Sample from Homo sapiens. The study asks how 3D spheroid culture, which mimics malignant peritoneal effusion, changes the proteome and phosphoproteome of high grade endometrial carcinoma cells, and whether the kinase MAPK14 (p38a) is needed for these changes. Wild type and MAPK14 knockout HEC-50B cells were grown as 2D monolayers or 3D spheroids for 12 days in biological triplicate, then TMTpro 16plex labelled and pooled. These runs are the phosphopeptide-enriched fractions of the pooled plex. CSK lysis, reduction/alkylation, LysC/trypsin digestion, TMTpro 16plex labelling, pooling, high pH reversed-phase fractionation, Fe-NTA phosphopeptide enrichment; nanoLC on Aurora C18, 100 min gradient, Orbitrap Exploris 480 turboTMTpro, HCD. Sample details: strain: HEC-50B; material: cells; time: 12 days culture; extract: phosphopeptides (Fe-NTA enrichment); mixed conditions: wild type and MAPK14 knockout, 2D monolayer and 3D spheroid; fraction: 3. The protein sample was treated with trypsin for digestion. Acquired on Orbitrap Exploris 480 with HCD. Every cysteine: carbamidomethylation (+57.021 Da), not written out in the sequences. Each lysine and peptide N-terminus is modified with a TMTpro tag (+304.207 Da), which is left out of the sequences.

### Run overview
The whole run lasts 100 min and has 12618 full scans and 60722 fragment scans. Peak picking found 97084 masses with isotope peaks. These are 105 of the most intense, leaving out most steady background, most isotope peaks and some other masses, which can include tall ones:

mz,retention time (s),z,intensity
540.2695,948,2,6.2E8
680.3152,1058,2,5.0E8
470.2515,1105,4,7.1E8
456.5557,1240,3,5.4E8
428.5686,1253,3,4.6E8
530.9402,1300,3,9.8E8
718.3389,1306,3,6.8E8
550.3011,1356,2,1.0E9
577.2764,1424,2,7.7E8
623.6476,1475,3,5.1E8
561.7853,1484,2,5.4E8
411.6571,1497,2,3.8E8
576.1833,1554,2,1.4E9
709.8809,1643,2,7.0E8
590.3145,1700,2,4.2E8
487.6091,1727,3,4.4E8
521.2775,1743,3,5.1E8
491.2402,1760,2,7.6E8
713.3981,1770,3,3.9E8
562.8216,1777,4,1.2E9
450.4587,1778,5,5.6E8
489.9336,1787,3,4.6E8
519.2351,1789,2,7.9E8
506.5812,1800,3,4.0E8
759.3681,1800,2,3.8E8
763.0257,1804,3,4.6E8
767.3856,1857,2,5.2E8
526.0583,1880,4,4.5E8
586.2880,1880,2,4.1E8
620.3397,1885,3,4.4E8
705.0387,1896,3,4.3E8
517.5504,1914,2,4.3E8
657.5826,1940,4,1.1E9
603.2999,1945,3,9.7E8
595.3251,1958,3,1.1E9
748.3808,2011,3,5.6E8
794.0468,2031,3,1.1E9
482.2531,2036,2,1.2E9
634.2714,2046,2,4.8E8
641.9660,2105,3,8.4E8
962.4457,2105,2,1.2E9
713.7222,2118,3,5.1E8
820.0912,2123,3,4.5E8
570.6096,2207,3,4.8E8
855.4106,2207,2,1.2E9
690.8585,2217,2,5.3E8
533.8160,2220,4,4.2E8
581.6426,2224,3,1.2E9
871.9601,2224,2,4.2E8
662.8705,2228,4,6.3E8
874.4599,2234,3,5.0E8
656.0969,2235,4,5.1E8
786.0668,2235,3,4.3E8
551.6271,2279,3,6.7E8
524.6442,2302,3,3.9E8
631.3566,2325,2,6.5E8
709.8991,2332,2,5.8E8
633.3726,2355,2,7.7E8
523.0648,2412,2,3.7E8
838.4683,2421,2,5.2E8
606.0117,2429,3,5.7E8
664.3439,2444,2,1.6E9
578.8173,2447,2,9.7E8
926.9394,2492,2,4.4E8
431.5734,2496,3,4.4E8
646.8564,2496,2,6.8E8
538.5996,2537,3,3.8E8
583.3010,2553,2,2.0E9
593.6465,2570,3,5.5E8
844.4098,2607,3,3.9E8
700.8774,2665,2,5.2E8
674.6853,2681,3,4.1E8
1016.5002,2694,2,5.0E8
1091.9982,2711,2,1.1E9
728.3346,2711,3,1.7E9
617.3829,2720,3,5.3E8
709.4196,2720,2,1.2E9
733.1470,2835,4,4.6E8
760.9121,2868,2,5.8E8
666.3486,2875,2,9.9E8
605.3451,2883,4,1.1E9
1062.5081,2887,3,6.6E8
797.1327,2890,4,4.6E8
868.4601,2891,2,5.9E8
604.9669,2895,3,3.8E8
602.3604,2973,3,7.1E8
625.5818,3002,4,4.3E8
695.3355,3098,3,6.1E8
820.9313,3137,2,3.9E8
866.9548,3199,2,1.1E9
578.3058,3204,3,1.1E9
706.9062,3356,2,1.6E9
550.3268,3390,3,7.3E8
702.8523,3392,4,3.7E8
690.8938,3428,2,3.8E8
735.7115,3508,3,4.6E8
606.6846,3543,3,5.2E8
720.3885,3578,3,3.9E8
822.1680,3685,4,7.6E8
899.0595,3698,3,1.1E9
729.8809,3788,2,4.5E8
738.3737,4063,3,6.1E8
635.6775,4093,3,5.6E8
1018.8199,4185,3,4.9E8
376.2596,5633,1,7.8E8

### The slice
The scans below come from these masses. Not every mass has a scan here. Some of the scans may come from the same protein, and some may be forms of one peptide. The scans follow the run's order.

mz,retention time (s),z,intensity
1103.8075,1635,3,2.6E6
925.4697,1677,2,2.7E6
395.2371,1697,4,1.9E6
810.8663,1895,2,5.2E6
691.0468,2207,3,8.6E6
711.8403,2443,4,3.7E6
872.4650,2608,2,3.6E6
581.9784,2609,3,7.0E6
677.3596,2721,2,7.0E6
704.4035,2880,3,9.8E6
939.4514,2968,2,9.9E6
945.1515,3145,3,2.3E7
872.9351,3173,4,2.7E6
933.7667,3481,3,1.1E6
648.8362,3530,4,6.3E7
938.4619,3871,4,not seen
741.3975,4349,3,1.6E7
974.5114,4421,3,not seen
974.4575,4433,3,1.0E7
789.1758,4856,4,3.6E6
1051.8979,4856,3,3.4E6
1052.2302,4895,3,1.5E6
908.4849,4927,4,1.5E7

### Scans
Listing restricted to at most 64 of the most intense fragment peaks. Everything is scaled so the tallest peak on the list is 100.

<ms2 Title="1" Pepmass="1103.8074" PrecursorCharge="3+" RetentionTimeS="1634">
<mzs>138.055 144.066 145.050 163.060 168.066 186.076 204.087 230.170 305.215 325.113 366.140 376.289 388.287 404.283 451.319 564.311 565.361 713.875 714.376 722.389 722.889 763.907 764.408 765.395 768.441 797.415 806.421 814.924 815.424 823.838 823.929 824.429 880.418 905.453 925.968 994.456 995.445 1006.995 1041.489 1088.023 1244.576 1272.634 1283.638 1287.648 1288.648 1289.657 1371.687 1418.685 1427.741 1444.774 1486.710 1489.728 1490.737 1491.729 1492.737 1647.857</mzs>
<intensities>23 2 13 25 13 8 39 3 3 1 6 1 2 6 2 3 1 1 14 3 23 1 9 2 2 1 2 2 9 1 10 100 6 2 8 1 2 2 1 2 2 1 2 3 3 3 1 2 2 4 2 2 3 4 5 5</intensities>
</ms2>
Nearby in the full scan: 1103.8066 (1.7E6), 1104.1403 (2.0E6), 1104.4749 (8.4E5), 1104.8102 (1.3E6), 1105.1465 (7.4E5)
Peak annotations: 451.319 = y1, 565.361 = y2, 1041.489 = y6, 404.283 = b1, 564.311 = b2, 765.395 = b4, 880.418 = b5, 994.456 = b6, 376.289 = a1, 138.055 = HexNAc fragment, 144.066 = HexNAc fragment, 168.066 = HexNAc-2H2O, 186.076 = HexNAc-H2O, 204.087 = HexNAc, 366.140 = HexHexNAc, 722.889 = Y0++, 824.429 = Y1++, 925.968 = Y2++, 1006.995 = Y3++, 1088.023 = Y4++, 1444.774 = Y0, 1647.857 = Y1, 305.215 = intact tag
Proposed sequence: VCSNDN(+1864.63)K
Assignment confidence: probable, 90%

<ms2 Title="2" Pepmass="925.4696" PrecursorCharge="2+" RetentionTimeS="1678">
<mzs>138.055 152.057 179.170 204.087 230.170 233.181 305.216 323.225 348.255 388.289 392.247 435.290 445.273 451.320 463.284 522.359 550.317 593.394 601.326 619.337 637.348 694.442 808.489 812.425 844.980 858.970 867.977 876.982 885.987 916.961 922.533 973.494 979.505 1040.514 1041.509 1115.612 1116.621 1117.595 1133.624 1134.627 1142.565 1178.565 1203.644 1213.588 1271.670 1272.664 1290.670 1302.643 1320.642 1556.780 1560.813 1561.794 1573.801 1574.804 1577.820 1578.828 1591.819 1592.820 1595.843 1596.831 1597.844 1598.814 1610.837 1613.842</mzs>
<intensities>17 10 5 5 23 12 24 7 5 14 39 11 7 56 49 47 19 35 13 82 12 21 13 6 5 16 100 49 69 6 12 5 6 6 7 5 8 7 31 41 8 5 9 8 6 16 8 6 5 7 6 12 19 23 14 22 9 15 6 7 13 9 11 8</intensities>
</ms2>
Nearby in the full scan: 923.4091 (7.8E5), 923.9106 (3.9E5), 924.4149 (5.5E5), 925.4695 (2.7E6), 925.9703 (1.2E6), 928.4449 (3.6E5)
Peak annotations: 451.320 = y1, 522.359 = y2, 593.394 = y3, 694.442 = y4, 808.489 = y5, 922.533 = y6, 1133.624 = y8, 392.247 = b1, 463.284 = b2, 550.317 = b3, 1115.612 = y8-H2O, 445.273 = b2-H2O, 619.337 = b4-H3PO4, 435.290 = a2, 916.961 = p-NH3++, 305.216 = intact tag, 1134.627 = y8 13C
Proposed sequence: SASS(+79.97)PNNNTAAK
Assignment confidence: secure, 99%

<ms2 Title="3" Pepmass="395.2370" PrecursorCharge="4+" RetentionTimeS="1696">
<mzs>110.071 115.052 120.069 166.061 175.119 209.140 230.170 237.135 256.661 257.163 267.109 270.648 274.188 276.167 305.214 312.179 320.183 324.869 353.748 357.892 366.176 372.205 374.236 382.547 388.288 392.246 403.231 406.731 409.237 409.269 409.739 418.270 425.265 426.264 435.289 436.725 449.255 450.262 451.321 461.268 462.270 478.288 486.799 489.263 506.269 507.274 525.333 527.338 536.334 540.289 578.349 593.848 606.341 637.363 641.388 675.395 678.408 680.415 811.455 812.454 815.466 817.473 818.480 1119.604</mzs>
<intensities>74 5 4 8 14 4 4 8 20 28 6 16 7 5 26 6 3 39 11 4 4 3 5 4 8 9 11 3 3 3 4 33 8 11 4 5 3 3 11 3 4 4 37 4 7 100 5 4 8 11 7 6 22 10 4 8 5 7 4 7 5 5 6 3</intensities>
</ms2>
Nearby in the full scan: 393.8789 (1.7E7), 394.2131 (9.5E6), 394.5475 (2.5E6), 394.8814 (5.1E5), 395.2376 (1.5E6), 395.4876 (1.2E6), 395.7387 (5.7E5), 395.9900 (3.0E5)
Peak annotations: 451.321 = y1, 353.748 = y3++, 418.270 = y4++, 486.799 = y5++, 324.869 = y5+++, 536.334 = y6++, 357.892 = y6+++, 593.848 = y7++, 392.246 = b1, 507.274 = b2, 606.341 = b3, 372.205 = b4++, 436.725 = b5++, 409.269 = y4-H2O++, 478.288 = y5-NH3++, 489.263 = b2-H2O, 578.349 = a3, 209.140 = internal VH-CO, 237.135 = internal VH, 267.109 = internal HE, 366.176 = internal VHE, 110.071 = H immonium, 305.214 = intact tag
Proposed sequence: SDVHEVRK
Assignment confidence: secure, 99%

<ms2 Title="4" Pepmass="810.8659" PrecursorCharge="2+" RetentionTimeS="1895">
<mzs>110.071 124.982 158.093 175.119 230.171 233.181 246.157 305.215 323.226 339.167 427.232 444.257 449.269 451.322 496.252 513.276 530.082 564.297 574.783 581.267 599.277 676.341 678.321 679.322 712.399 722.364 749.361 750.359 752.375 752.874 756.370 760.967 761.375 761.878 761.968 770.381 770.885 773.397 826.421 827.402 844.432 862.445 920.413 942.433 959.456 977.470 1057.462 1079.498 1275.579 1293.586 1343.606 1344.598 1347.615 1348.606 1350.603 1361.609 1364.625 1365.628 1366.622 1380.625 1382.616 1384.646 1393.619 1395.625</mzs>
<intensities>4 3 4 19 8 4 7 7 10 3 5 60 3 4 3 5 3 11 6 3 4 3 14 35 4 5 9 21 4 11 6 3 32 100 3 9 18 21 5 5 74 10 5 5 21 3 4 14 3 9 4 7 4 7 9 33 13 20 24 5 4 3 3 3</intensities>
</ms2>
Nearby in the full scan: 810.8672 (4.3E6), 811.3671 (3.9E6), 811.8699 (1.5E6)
Peak annotations: 175.119 = y1, 246.157 = y2, 444.257 = y4, 449.269 = b2, 564.297 = b3, 679.322 = b4, 750.359 = b5, 158.093 = y1-NH3, 427.232 = y4-NH3, 513.276 = y5-H3PO4, 676.341 = y6-H3PO4, 773.397 = y7-H3PO4, 844.432 = y8-H3PO4, 959.456 = y9-H3PO4, 581.267 = y11-H3PO4++, 1079.498 = b8-H3PO4, 722.364 = a5, 761.878 = p-H3PO4++, 305.215 = intact tag
Proposed sequence: GSDDAPYS(+79.97)PTAR
Assignment confidence: secure, 99%

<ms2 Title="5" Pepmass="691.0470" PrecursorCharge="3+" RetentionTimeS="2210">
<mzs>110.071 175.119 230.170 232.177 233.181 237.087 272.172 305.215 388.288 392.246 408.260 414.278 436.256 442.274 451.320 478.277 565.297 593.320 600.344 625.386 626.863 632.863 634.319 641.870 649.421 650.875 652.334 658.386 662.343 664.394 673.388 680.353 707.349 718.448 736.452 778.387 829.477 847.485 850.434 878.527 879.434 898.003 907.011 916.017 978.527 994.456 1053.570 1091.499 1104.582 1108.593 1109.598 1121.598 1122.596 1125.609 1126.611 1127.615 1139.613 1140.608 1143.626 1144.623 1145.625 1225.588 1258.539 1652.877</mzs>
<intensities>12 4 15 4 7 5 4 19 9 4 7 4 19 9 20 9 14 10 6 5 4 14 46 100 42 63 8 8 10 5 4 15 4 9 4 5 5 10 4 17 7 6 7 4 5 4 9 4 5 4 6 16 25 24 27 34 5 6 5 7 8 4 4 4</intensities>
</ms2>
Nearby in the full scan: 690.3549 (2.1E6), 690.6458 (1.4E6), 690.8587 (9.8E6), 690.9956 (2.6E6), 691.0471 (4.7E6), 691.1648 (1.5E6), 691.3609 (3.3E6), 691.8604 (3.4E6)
Peak annotations: 451.320 = y1, 625.386 = y3, 878.527 = y6, 392.246 = b1, 658.386 = p-H3PO4+++, 305.215 = intact tag
Proposed sequence: SS(+79.97)DSKPGVSSK
Assignment confidence: uncertain, 60%
Competing matches: SSDS(+79.97)KPGVSSK [outside chance, 30%]

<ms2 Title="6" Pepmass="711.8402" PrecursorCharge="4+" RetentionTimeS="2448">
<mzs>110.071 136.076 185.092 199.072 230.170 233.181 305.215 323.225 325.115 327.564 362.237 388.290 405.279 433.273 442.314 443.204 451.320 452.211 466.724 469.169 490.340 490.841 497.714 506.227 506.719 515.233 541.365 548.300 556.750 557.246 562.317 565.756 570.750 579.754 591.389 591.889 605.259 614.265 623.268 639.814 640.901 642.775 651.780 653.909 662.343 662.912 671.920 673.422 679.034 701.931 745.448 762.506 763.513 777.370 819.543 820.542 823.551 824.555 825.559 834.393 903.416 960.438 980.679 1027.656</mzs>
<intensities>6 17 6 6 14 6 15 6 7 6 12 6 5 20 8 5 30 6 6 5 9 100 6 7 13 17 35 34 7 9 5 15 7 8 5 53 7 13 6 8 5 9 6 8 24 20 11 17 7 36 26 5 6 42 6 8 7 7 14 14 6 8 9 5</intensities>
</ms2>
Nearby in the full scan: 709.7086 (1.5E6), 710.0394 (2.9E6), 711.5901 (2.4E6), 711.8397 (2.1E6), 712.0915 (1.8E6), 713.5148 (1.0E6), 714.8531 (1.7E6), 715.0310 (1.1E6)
Peak annotations: 451.320 = y1, 442.314 = y2++, 980.679 = y3, 490.841 = y3++, 327.564 = y3+++, 541.365 = y4++, 591.889 = y5++, 673.422 = y6++, 701.931 = y7++, 745.448 = y8++, 362.237 = b1, 433.273 = b2, 548.300 = b3, 662.343 = b4, 777.370 = b5, 834.393 = b6, 903.416 = b7-H3PO4, 960.438 = b8-H3PO4, 405.279 = a2, 136.076 = Y immonium, 305.215 = intact tag
Proposed sequence: GADNDGS(+79.97)GS(+79.97)ESGYTTPKK with an M+1 precursor
Assignment confidence: probable, 95%

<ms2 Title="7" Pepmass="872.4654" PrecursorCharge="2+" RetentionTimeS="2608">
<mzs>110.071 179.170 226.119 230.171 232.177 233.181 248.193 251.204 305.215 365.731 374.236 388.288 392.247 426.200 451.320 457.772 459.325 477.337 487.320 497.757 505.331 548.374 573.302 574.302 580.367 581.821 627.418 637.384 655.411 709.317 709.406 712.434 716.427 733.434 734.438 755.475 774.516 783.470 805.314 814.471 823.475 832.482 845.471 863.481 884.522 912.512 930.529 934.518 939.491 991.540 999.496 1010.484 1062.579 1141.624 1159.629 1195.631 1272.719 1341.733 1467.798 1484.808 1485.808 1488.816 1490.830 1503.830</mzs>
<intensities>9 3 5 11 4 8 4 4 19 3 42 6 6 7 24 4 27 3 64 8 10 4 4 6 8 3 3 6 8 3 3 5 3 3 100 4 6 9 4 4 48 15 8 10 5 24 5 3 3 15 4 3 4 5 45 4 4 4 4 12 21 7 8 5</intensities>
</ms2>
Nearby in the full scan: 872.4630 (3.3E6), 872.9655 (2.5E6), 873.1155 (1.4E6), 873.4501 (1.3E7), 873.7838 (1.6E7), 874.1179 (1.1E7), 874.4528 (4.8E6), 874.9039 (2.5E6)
Peak annotations: 451.320 = y1, 580.367 = y2, 637.384 = y3, 734.438 = y4, 863.481 = y5, 934.518 = y6, 991.540 = y7, 1062.579 = y8, 1159.629 = y9, 1272.719 = y10, 1010.484 = b7, 716.427 = y4-H2O, 845.471 = y5-H2O, 1141.624 = y9-H2O, 487.320 = b2-H3PO4, 655.411 = b4-H3PO4, 712.434 = b5-H3PO4, 783.470 = b6-H3PO4, 912.512 = b7-H3PO4, 1195.631 = b10-H3PO4, 823.475 = p-H3PO4++, 226.119 = internal PAG, 426.200 = internal PAGAE, 305.215 = intact tag
Proposed sequence: S(+79.97)IPAGAEPGEK
Assignment confidence: secure, 99%

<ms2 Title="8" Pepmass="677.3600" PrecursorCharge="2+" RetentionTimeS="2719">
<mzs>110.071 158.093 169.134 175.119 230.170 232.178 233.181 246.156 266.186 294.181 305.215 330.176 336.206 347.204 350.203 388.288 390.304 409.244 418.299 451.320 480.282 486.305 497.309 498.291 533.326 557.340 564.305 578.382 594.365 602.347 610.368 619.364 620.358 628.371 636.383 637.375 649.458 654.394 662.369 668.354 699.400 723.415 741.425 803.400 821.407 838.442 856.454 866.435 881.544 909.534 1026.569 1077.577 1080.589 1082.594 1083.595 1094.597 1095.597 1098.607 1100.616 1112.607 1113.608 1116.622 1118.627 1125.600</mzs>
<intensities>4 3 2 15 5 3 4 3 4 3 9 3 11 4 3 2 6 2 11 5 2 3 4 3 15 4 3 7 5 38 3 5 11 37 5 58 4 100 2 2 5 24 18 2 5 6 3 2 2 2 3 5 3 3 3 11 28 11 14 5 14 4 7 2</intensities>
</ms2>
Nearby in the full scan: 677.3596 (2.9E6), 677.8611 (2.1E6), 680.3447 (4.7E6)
Peak annotations: 175.119 = y1, 246.156 = y2, 347.204 = y3, 557.340 = y5, 654.394 = y6, 418.299 = b1, 533.326 = b2, 158.093 = y1-NH3, 330.176 = y3-NH3, 636.383 = y6-H2O, 723.415 = y7-H3PO4, 838.442 = y8-H3PO4, 602.347 = b3-H3PO4, 699.400 = b4-H3PO4, 909.534 = b6-H3PO4, 390.304 = a1, 628.371 = p-H3PO4++, 668.354 = p-H2O++, 409.244 = internal PPIT, 480.282 = internal PPITA, 305.215 = intact tag
Proposed sequence: IDS(+79.97)PPITAR
Assignment confidence: secure, 99%

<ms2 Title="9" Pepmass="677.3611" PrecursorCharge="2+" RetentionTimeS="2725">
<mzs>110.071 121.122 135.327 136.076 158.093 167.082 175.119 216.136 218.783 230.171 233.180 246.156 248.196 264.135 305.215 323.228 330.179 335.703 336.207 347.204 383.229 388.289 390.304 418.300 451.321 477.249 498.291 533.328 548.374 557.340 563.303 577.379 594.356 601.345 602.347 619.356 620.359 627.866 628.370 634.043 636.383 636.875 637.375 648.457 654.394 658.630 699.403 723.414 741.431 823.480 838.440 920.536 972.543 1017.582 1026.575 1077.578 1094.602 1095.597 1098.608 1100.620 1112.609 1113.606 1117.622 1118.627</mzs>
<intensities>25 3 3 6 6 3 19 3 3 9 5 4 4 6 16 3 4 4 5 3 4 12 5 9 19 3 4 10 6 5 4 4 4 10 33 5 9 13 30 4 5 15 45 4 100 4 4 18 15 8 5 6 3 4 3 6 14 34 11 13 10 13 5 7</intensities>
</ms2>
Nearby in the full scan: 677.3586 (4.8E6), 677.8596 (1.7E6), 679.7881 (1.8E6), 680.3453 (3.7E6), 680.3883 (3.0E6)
Same precursor as scan 8 and at about the same time. Shared peaks include scan 8's b1, b2, y1, y2, y3, y5 and y6.
Peak annotations: 175.119 = y1, 246.156 = y2, 347.204 = y3, 557.340 = y5, 654.394 = y6, 418.300 = b1, 533.328 = b2, 158.093 = y1-NH3, 330.179 = y3-NH3, 636.383 = y6-H2O, 637.375 = y6-NH3, 723.414 = y7-H3PO4, 838.440 = y8-H3PO4, 602.347 = b3-H3PO4, 699.403 = b4-H3PO4, 390.304 = a1, 628.370 = p-H3PO4++, 383.229 = internal PITA, 305.215 = intact tag
Proposed sequence: IDS(+79.97)PPITAR
Assignment confidence: secure, 99%

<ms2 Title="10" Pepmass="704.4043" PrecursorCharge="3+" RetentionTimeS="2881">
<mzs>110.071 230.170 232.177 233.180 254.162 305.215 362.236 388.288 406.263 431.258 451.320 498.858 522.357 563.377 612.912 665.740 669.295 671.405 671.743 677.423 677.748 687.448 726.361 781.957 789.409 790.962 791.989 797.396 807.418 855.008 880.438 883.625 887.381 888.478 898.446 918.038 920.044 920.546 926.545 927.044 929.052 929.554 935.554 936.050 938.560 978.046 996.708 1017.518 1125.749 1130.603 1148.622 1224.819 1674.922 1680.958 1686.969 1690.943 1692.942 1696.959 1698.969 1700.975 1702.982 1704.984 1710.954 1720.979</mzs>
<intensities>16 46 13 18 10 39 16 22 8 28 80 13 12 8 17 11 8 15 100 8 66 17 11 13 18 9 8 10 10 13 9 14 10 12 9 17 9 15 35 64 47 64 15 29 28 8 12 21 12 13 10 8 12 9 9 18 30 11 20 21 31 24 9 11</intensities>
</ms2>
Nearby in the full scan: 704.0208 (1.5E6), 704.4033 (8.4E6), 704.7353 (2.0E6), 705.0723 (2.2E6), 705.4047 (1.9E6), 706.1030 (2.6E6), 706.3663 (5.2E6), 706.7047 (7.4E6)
Peak annotations: 451.320 = y1, 883.625 = y2, 996.708 = y3, 498.858 = y3++, 1125.749 = y4, 563.377 = y4++, 1224.819 = y5, 612.912 = y5++, 791.989 = y9++, 362.236 = b1, 887.381 = b6, 431.258 = b2-H3PO4, 669.295 = b4-H2O, 789.409 = b6-H3PO4, 888.478 = b7-H3PO4, 1017.518 = b8-H3PO4, 1130.603 = b9-H3PO4, 781.957 = b10-H3PO4++, 671.743 = p-H3PO4+++, 305.215 = intact tag
Proposed sequence: GS(+79.97)GTAEVELKK
Assignment confidence: secure, 98%

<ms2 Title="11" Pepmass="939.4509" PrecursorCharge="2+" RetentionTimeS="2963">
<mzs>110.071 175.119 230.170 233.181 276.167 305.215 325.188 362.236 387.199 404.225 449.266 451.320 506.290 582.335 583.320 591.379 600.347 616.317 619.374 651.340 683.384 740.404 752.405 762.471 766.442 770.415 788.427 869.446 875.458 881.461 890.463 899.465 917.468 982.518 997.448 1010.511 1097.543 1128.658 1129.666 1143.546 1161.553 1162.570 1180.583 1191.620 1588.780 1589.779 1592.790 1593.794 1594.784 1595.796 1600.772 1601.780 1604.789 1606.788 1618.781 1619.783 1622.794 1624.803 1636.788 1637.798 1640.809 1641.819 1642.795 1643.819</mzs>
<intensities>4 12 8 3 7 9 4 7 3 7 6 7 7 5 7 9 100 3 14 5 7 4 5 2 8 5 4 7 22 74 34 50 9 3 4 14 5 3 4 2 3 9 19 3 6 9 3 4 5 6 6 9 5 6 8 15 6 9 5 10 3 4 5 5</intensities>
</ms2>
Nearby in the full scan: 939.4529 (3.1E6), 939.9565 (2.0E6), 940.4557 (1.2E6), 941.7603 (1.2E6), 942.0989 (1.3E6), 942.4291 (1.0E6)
Peak annotations: 175.119 = y1, 276.167 = y2, 404.225 = y3, 600.347 = y5, 362.236 = b1, 449.266 = b2, 506.290 = b3, 619.374 = b4, 766.442 = b5, 881.461 = b6, 1010.511 = b7, 1097.543 = b8, 387.199 = y3-NH3, 582.335 = y5-H2O, 583.320 = y5-NH3, 683.384 = y6-H3PO4, 770.415 = y7-H3PO4, 899.465 = y8-H3PO4, 1161.553 = y10-H3PO4, 1180.583 = b9-H3PO4, 591.379 = a4, 982.518 = a7, 890.463 = p-H3PO4++, 325.188 = internal PVQ, 305.215 = intact tag
Proposed sequence: GSGIFDEST(+79.97)PVQTR
Assignment confidence: secure, 99%

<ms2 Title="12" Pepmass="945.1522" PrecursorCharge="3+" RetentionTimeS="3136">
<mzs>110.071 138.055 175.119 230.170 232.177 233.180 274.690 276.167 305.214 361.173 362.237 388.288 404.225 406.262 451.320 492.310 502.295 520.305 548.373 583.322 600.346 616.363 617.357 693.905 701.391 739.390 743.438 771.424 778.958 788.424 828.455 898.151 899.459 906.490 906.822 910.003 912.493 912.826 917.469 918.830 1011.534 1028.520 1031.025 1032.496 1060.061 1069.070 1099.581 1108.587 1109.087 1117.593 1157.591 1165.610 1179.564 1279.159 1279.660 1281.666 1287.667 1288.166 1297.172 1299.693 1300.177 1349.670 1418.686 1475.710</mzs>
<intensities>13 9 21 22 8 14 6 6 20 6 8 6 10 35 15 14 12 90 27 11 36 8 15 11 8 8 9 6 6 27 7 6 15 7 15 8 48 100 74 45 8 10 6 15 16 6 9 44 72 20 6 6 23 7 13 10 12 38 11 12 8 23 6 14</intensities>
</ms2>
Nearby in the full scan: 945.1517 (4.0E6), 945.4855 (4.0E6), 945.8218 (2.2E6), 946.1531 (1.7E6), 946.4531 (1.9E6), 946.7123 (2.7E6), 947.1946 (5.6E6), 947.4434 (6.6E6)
Relative to scan 11, this peptide measures about 955.55 Da heavier. Recurring here: scan 11's y1, y2, y3 and y5.
Peak annotations: 175.119 = y1, 276.167 = y2, 404.225 = y3, 600.346 = y5, 701.391 = y6, 788.424 = y7, 917.469 = y8, 1032.496 = y9, 1179.564 = y10, 1349.670 = y12, 406.262 = b1, 520.305 = b2, 617.357 = b3, 828.455 = b6, 583.322 = y5-NH3, 899.459 = y8-H2O, 1418.686 = y13-H3PO4, 1475.710 = y14-H3PO4, 1011.534 = y17-H3PO4++, 1060.061 = y18-H3PO4++, 1108.587 = y19-H3PO4++, 1165.610 = y20-H3PO4++, 502.295 = b2-H2O, 693.905 = b9-H3PO4++, 778.958 = b11-H3PO4++, 910.003 = b13-H3PO4++, 492.310 = a2, 912.493 = p-H3PO4+++, 305.214 = intact tag, 912.826 = p-H3PO4+++ 13C, 1109.087 = y19-H3PO4++ 13C
Proposed sequence: TNPPGGKGS(+79.97)GIFDESTPVQTR
Assignment confidence: secure, 99%

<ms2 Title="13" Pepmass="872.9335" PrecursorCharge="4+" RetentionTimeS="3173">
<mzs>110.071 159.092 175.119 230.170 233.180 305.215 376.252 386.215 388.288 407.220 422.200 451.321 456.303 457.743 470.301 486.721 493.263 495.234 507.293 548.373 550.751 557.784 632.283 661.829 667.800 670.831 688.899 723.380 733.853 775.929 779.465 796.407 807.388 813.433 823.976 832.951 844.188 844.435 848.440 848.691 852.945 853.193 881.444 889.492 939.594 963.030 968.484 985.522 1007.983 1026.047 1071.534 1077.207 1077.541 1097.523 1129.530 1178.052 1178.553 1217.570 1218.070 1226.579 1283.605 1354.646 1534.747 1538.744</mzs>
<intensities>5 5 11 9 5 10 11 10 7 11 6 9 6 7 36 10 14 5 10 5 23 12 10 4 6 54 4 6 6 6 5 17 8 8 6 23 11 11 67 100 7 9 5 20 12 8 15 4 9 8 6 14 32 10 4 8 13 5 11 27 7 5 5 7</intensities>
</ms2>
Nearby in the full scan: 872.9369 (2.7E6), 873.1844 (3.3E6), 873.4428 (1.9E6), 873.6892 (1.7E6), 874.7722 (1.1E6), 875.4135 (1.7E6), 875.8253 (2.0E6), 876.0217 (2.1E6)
Peak annotations: 175.119 = y1, 386.215 = y3, 813.433 = y7, 407.220 = y7++, 457.743 = y8++, 985.522 = y9, 493.263 = y9++, 557.784 = y10++, 670.831 = y12++, 376.252 = b1, 507.293 = b2, 939.594 = b3, 470.301 = b3++, 688.899 = b8++, 775.929 = b10++, 832.951 = b11++, 889.492 = b12++, 963.030 = b13++, 796.407 = y7-NH3, 968.484 = y9-NH3, 1226.579 = y11-NH3, 661.829 = y12-H2O++, 733.853 = y14-H3PO4++, 807.388 = y15-H3PO4++, 1007.983 = y19-H3PO4++, 1129.530 = y22-H3PO4++, 1178.052 = y23-H3PO4++, 1026.047 = b15-H3PO4++, 848.440 = p-H3PO4++++, 305.215 = intact tag, 848.691 = p-H3PO4++++ 13C, 1178.553 = y23-H3PO4++ 13C
Proposed sequence: AMKPPGGESSNLFGS(+79.97)PEEATPSSRPNR
Assignment confidence: secure, 99%

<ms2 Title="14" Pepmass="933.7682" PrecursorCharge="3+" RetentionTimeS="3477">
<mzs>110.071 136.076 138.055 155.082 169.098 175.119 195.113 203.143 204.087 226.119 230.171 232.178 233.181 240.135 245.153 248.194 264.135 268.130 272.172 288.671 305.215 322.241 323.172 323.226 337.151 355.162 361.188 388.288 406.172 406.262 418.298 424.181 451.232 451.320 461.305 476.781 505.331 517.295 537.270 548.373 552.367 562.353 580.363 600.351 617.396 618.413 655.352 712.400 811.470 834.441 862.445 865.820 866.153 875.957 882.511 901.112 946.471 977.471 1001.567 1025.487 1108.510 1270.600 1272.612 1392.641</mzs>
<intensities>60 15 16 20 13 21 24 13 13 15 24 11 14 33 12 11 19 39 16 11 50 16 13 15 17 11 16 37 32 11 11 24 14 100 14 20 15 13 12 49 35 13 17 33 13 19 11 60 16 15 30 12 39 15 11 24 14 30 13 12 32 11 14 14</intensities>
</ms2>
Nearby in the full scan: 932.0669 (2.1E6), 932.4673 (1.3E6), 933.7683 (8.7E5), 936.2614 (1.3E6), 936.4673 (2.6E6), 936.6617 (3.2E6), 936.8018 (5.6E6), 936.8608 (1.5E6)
Peak annotations: 175.119 = y1, 272.172 = y2, 600.351 = y6, 862.445 = y8, 977.471 = y9, 1108.510 = y10, 1392.641 = y12, 655.352 = b7-H3PO4++, 901.112 = p-H3PO4+++, 110.071 = H immonium, 305.215 = intact tag
Proposed sequence: S(+79.97)KGESDDFHMDFDSAVAPR
Assignment confidence: uncertain, 50%
Competing matches: SKGES(+79.97)DDFHMDFDSAVAPR [uncertain, 40%]

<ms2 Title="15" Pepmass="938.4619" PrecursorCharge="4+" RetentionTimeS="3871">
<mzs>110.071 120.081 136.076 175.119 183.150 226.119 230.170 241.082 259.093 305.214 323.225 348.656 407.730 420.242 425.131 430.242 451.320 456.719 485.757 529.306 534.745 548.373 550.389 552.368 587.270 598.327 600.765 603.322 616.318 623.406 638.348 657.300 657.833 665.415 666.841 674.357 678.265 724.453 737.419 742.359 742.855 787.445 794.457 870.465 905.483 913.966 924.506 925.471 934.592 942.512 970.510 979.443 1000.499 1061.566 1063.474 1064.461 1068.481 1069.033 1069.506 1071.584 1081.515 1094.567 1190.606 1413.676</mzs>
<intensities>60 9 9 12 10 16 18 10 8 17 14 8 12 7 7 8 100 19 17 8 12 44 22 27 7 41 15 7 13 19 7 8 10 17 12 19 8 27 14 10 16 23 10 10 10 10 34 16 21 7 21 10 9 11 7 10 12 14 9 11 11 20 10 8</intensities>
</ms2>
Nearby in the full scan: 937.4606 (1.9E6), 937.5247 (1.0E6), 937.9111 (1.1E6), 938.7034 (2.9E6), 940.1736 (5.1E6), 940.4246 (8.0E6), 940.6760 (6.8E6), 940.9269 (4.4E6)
Peak annotations: 175.119 = y1, 603.322 = y5, 674.357 = y6, 787.445 = y7, 924.506 = y8, 1061.566 = y9, 1190.606 = y10, 420.242 = b1, 638.348 = b3, 737.419 = b4, 1094.567 = b7, 616.318 = b8++, 666.841 = b9++, 1000.499 = y17-H3PO4++, 1069.033 = y18-H3PO4++, 657.833 = b9-H2O++, 913.966 = p-H3PO4++++, 110.071 = H immonium, 120.081 = F immonium, 305.214 = intact tag
Proposed sequence: DFAVLEDHTLAHS(+79.97)LQEQEIEHHLASNVQR
Assignment confidence: secure, 98%

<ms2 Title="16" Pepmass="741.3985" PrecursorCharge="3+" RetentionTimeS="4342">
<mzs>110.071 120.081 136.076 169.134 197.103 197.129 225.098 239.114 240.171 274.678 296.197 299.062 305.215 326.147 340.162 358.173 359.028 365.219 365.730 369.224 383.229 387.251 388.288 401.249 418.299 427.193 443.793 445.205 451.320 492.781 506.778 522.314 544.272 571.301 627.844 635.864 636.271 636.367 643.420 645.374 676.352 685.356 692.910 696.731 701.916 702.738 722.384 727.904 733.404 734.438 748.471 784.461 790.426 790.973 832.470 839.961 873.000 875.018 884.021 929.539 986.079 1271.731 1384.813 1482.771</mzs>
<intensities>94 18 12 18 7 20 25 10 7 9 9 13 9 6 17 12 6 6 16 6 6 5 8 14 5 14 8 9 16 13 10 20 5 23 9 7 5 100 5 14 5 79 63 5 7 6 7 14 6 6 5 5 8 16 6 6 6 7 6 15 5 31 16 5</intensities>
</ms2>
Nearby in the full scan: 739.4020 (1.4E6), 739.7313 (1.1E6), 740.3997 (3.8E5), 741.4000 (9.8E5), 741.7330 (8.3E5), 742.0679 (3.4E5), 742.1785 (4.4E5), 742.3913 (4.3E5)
Peak annotations: 358.173 = y3, 445.205 = y4, 544.272 = y5, 274.678 = b2++, 506.778 = b6++, 571.301 = b7++, 627.844 = b8++, 685.356 = b9++, 790.426 = b11++, 839.961 = b12++, 340.162 = y3-H2O, 427.193 = y4-H2O, 722.384 = y7-H2O, 643.420 = b3-H2O, 365.730 = b4-H3PO4++, 401.249 = b5-H3PO4++, 522.314 = b7-H3PO4++, 1271.731 = b9-H3PO4, 636.367 = b9-H3PO4++, 676.352 = b9-H2O++, 1384.813 = b10-H3PO4, 692.910 = b10-H3PO4++, 790.973 = b12-H3PO4++, 884.021 = b14-H3PO4++, 169.134 = internal PV-CO, 197.103 = internal SH-CO, 197.129 = internal PV, 225.098 = internal SH, 239.114 = internal HT, 296.197 = internal PVV, 326.147 = internal SHT, 383.229 = internal PVVS, 110.071 = H immonium, 305.215 = intact tag
Proposed sequence: SRLS(+79.97)AIEIDIPVVSHTT
Assignment confidence: probable, 85%
Competing matches: S(+79.97)RLSAIEIDIPVVSHTT [outside chance, 10%]

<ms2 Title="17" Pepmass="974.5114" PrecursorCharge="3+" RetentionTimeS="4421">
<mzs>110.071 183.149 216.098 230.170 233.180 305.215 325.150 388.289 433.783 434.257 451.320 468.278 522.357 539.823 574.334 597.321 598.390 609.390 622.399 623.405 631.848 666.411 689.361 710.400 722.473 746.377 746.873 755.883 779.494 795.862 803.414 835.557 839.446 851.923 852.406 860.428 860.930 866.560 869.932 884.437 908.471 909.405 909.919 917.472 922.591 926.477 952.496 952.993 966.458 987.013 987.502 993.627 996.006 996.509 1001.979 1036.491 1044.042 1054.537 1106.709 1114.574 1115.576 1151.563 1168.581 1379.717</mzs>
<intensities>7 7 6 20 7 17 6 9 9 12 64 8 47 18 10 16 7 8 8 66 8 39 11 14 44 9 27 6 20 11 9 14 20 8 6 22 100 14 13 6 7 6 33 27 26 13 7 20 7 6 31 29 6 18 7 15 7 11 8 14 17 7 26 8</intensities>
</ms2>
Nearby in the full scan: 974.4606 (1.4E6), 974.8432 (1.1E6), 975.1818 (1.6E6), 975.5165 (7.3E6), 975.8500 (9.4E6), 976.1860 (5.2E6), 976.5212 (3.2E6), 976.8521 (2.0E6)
Peak annotations: 451.320 = y1, 522.357 = y2, 609.390 = y3, 666.411 = y4, 779.494 = y5, 993.627 = y7, 468.278 = b1, 597.321 = b2, 710.400 = b3, 839.446 = b4, 926.477 = b5, 1054.537 = b6, 1168.581 = b7, 908.471 = b5-H2O, 1151.563 = b7-NH3, 216.098 = internal GSA, 305.215 = intact tag
Proposed sequence: YEIESQNPLAS(+79.97)PTNTLLGSAK
Assignment confidence: probable, 90%
Competing matches: YEIESQNPLASPT(+79.97)NTLLGSAK [outside chance, 5%]

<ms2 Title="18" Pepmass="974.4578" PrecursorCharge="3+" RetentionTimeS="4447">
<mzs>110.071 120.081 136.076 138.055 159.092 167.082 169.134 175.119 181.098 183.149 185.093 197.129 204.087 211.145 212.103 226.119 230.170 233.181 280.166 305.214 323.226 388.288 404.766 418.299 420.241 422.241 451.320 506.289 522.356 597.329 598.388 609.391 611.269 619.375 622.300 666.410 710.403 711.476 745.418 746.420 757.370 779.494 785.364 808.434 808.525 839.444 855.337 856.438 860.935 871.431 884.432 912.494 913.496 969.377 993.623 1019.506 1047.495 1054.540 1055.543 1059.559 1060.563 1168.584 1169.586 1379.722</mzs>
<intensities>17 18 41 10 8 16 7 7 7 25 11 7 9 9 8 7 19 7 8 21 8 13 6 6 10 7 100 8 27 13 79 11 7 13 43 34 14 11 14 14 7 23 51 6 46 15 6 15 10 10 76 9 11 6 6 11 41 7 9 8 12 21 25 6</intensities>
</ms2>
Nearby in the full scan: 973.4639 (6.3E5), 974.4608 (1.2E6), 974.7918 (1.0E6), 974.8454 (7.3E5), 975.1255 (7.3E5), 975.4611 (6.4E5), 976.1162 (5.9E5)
Peak annotations: 451.320 = y1, 598.388 = y2, 711.476 = y3, 808.525 = y4, 404.766 = y4++, 420.241 = b1, 622.300 = b3, 785.364 = b4, 884.432 = b5, 1047.495 = b6, 757.370 = a4, 856.438 = a5, 1019.506 = a6, 183.149 = internal PI-CO, 211.145 = internal PI, 212.103 = internal NP, 120.081 = F immonium, 136.076 = Y immonium, 305.214 = intact tag
Proposed sequence: DSDYVYPS(+79.97)LESDEDNPIFK
Assignment confidence: uncertain, 60%
Competing matches: DSDYVYPSLES(+79.97)DEDNPIFK [uncertain, 40%]

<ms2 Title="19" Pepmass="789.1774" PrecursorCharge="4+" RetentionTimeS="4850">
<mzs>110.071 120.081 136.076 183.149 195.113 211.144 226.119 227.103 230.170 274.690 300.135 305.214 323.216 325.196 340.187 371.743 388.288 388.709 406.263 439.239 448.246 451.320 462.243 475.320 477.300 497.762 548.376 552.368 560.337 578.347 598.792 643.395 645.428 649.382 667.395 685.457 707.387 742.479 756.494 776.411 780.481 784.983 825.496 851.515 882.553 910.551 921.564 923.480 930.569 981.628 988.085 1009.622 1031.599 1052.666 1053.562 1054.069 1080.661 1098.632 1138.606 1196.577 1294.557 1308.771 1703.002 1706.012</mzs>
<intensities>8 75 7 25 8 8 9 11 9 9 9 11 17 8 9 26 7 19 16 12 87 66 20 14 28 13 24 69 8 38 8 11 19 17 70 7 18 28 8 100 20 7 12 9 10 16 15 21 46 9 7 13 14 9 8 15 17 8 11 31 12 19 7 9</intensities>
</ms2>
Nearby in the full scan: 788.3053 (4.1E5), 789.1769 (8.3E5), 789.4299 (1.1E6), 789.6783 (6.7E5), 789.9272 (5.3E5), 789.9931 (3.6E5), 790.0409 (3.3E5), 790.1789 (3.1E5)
Peak annotations: 451.320 = y1, 552.368 = y2, 667.395 = y3, 780.481 = y4, 851.515 = y5, 825.496 = y12++, 930.569 = y14++, 988.085 = y15++, 1031.599 = y16++, 406.263 = b1, 477.300 = b2, 578.347 = b3, 707.387 = b4, 1294.557 = b9, 649.382 = y3-H2O, 325.196 = y3-H2O++, 921.564 = y14-H2O++, 560.337 = b3-H2O, 776.411 = b5-H3PO4, 923.480 = b6-H3PO4, 1196.577 = b9-H3PO4, 1053.562 = b17-H3PO4++, 183.149 = internal PI-CO, 211.144 = internal PI, 643.395 = internal PILYR, 120.081 = F immonium, 136.076 = Y immonium, 305.214 = intact tag, 1054.069 = b17-H3PO4++ 13C
Proposed sequence: TATES(+79.97)FASDPILYRPVAVALDTK
Assignment confidence: secure, 99%

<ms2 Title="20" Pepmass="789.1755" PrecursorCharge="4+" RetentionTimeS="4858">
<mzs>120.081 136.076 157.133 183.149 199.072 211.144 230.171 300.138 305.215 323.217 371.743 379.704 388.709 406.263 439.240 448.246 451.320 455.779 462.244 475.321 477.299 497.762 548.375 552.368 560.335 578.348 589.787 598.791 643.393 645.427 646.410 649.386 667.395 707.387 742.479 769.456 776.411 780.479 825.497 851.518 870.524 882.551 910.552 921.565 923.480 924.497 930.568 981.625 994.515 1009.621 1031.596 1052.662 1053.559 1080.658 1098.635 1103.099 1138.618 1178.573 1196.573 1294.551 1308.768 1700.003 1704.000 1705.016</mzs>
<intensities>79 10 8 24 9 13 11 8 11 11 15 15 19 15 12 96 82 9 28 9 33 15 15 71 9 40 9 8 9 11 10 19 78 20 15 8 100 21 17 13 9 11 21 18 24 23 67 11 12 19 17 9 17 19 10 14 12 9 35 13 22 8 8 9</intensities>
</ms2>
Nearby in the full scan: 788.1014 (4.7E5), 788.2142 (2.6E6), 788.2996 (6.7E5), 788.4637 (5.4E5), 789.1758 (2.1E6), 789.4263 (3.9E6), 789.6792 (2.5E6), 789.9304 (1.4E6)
Same precursor as scan 19 and at about the same time. Shared peaks include that scan's y1, y2, y3, y4, y5, y12++, y14++ and y16++.
Peak annotations: 451.320 = y1, 552.368 = y2, 667.395 = y3, 780.479 = y4, 851.518 = y5, 825.497 = y12++, 930.568 = y14++, 1031.596 = y16++, 406.263 = b1, 477.299 = b2, 578.348 = b3, 707.387 = b4, 1294.551 = b9, 649.386 = y3-H2O, 921.565 = y14-H2O++, 560.335 = b3-H2O, 776.411 = b5-H3PO4, 923.480 = b6-H3PO4, 994.515 = b7-H3PO4, 1196.573 = b9-H3PO4, 1053.559 = b17-H3PO4++, 1103.099 = b18-H3PO4++, 1138.618 = b19-H3PO4++, 183.149 = internal PI-CO, 211.144 = internal PI, 643.393 = internal PILYR, 120.081 = F immonium, 136.076 = Y immonium, 305.215 = intact tag
Proposed sequence: TATES(+79.97)FASDPILYRPVAVALDTK
Assignment confidence: secure, 99%

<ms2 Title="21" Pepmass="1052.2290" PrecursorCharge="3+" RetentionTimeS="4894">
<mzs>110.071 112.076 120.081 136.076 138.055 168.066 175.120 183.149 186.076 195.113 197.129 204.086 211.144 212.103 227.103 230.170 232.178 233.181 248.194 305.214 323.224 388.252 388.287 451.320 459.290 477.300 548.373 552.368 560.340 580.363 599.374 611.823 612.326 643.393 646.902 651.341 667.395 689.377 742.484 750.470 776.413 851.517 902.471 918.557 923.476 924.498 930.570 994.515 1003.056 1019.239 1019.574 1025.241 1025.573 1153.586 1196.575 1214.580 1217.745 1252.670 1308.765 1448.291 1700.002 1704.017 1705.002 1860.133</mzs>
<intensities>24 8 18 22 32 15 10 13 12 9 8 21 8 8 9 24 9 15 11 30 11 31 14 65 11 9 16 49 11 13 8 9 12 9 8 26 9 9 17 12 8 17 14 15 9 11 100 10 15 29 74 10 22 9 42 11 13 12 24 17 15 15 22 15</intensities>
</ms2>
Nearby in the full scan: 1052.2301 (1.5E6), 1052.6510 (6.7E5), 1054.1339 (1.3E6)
Peak annotations: 451.320 = y1, 552.368 = y2, 667.395 = y3, 851.517 = y5, 1217.745 = y9, 1860.133 = y14, 930.570 = y14++, 477.300 = b2, 459.290 = b2-H2O, 560.340 = b3-H3PO4, 689.377 = b4-H3PO4, 776.413 = b5-H3PO4, 923.476 = b6-H3PO4, 994.515 = b7-H3PO4, 1196.575 = b9-H3PO4, 1252.670 = b21-H3PO4++, 1019.239 = p-H3PO4+++, 643.393 = internal PILYR, 120.081 = F immonium, 136.076 = Y immonium, 305.214 = intact tag, 1019.574 = p-H3PO4+++ 13C
Proposed sequence: TAT(+79.97)ESFASDPILYRPVAVALDTK with an M+1 precursor
Assignment confidence: uncertain, 45%
Competing matches: T(+79.97)ATESFASDPILYRPVAVALDTK with an M+1 precursor [outside chance, 35%]; TATES(+79.97)FASDPILYRPVAVALDTK with an M+1 precursor [outside chance, 15%]

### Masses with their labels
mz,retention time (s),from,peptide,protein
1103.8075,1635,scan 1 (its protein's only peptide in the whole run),VCSNDN(+1864.63)K,SPARC (rests on one peptide)
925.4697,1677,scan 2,SASS(+79.97)PNNNTAAK,PHF2
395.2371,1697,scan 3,SDVHEVRK,PKM
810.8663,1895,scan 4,GSDDAPYS(+79.97)PTAR,PHF2
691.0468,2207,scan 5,SS(+79.97)DSKPGVSSK (site uncertain),NUFIP2
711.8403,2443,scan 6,GADNDGS(+79.97)GS(+79.97)ESGYTTPKK with an M+1 precursor,NUFIP2
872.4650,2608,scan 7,S(+79.97)IPAGAEPGEK,JPT2
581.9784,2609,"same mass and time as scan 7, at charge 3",S(+79.97)IPAGAEPGEK,JPT2
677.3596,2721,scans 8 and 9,IDS(+79.97)PPITAR,PKM
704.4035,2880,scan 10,GS(+79.97)GTAEVELKK,PKM
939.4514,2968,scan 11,GSGIFDEST(+79.97)PVQTR,JPT2
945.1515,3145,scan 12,TNPPGGKGS(+79.97)GIFDESTPVQTR,JPT2
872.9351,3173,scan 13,AMKPPGGESSNLFGS(+79.97)PEEATPSSRPNR,JPT2
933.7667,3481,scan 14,S(+79.97)KGESDDFHMDFDSAVAPR (site uncertain),TOP2A
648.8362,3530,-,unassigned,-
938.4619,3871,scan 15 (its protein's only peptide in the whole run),DFAVLEDHTLAHS(+79.97)LQEQEIEHHLASNVQR,CCDC50 (or a close relative) (rests on one peptide)
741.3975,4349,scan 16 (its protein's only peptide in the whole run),SRLS(+79.97)AIEIDIPVVSHTT (site uncertain),CLDN12 (rests on one peptide)
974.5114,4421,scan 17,YEIESQNPLAS(+79.97)PTNTLLGSAK (site uncertain),NUFIP2
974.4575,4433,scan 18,DSDYVYPS(+79.97)LESDEDNPIFK (site uncertain),PHF2
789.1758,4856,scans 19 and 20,TATES(+79.97)FASDPILYRPVAVALDTK,PKM
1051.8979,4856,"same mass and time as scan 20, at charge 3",TATES(+79.97)FASDPILYRPVAVALDTK,PKM
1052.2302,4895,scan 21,TAT(+79.97)ESFASDPILYRPVAVALDTK with an M+1 precursor (site uncertain),PKM
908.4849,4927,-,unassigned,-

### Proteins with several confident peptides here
- Scans 2, 4 and 18: 3 peptides of Lysine-specific demethylase PHF2 (PHF2, O75151). These scans cover residues 872-890, 898-909 and 1056-1067 of its 1096 residues.
- Scans 3, 8, 9, 10, 19, 20 and 21: 4 peptides of Pyruvate kinase PKM (PKM, P14618). These scans cover residues 35-43, 93-115, 126-136 and 249-256 of its 531 residues.
- Scans 5, 6 and 17: 3 peptides of FMR1-interacting protein NUFIP2 (NUFIP2, Q7Z417). These scans cover residues 206-223, 303-313 and 619-639 of its 695 residues.
- Scans 7, 11, 12 and 13: 4 peptides of Jupiter microtubule associated homolog 2 (JPT2, Q9H910). These scans cover residues 16-42, 61-81 and 132-142 of its 190 residues.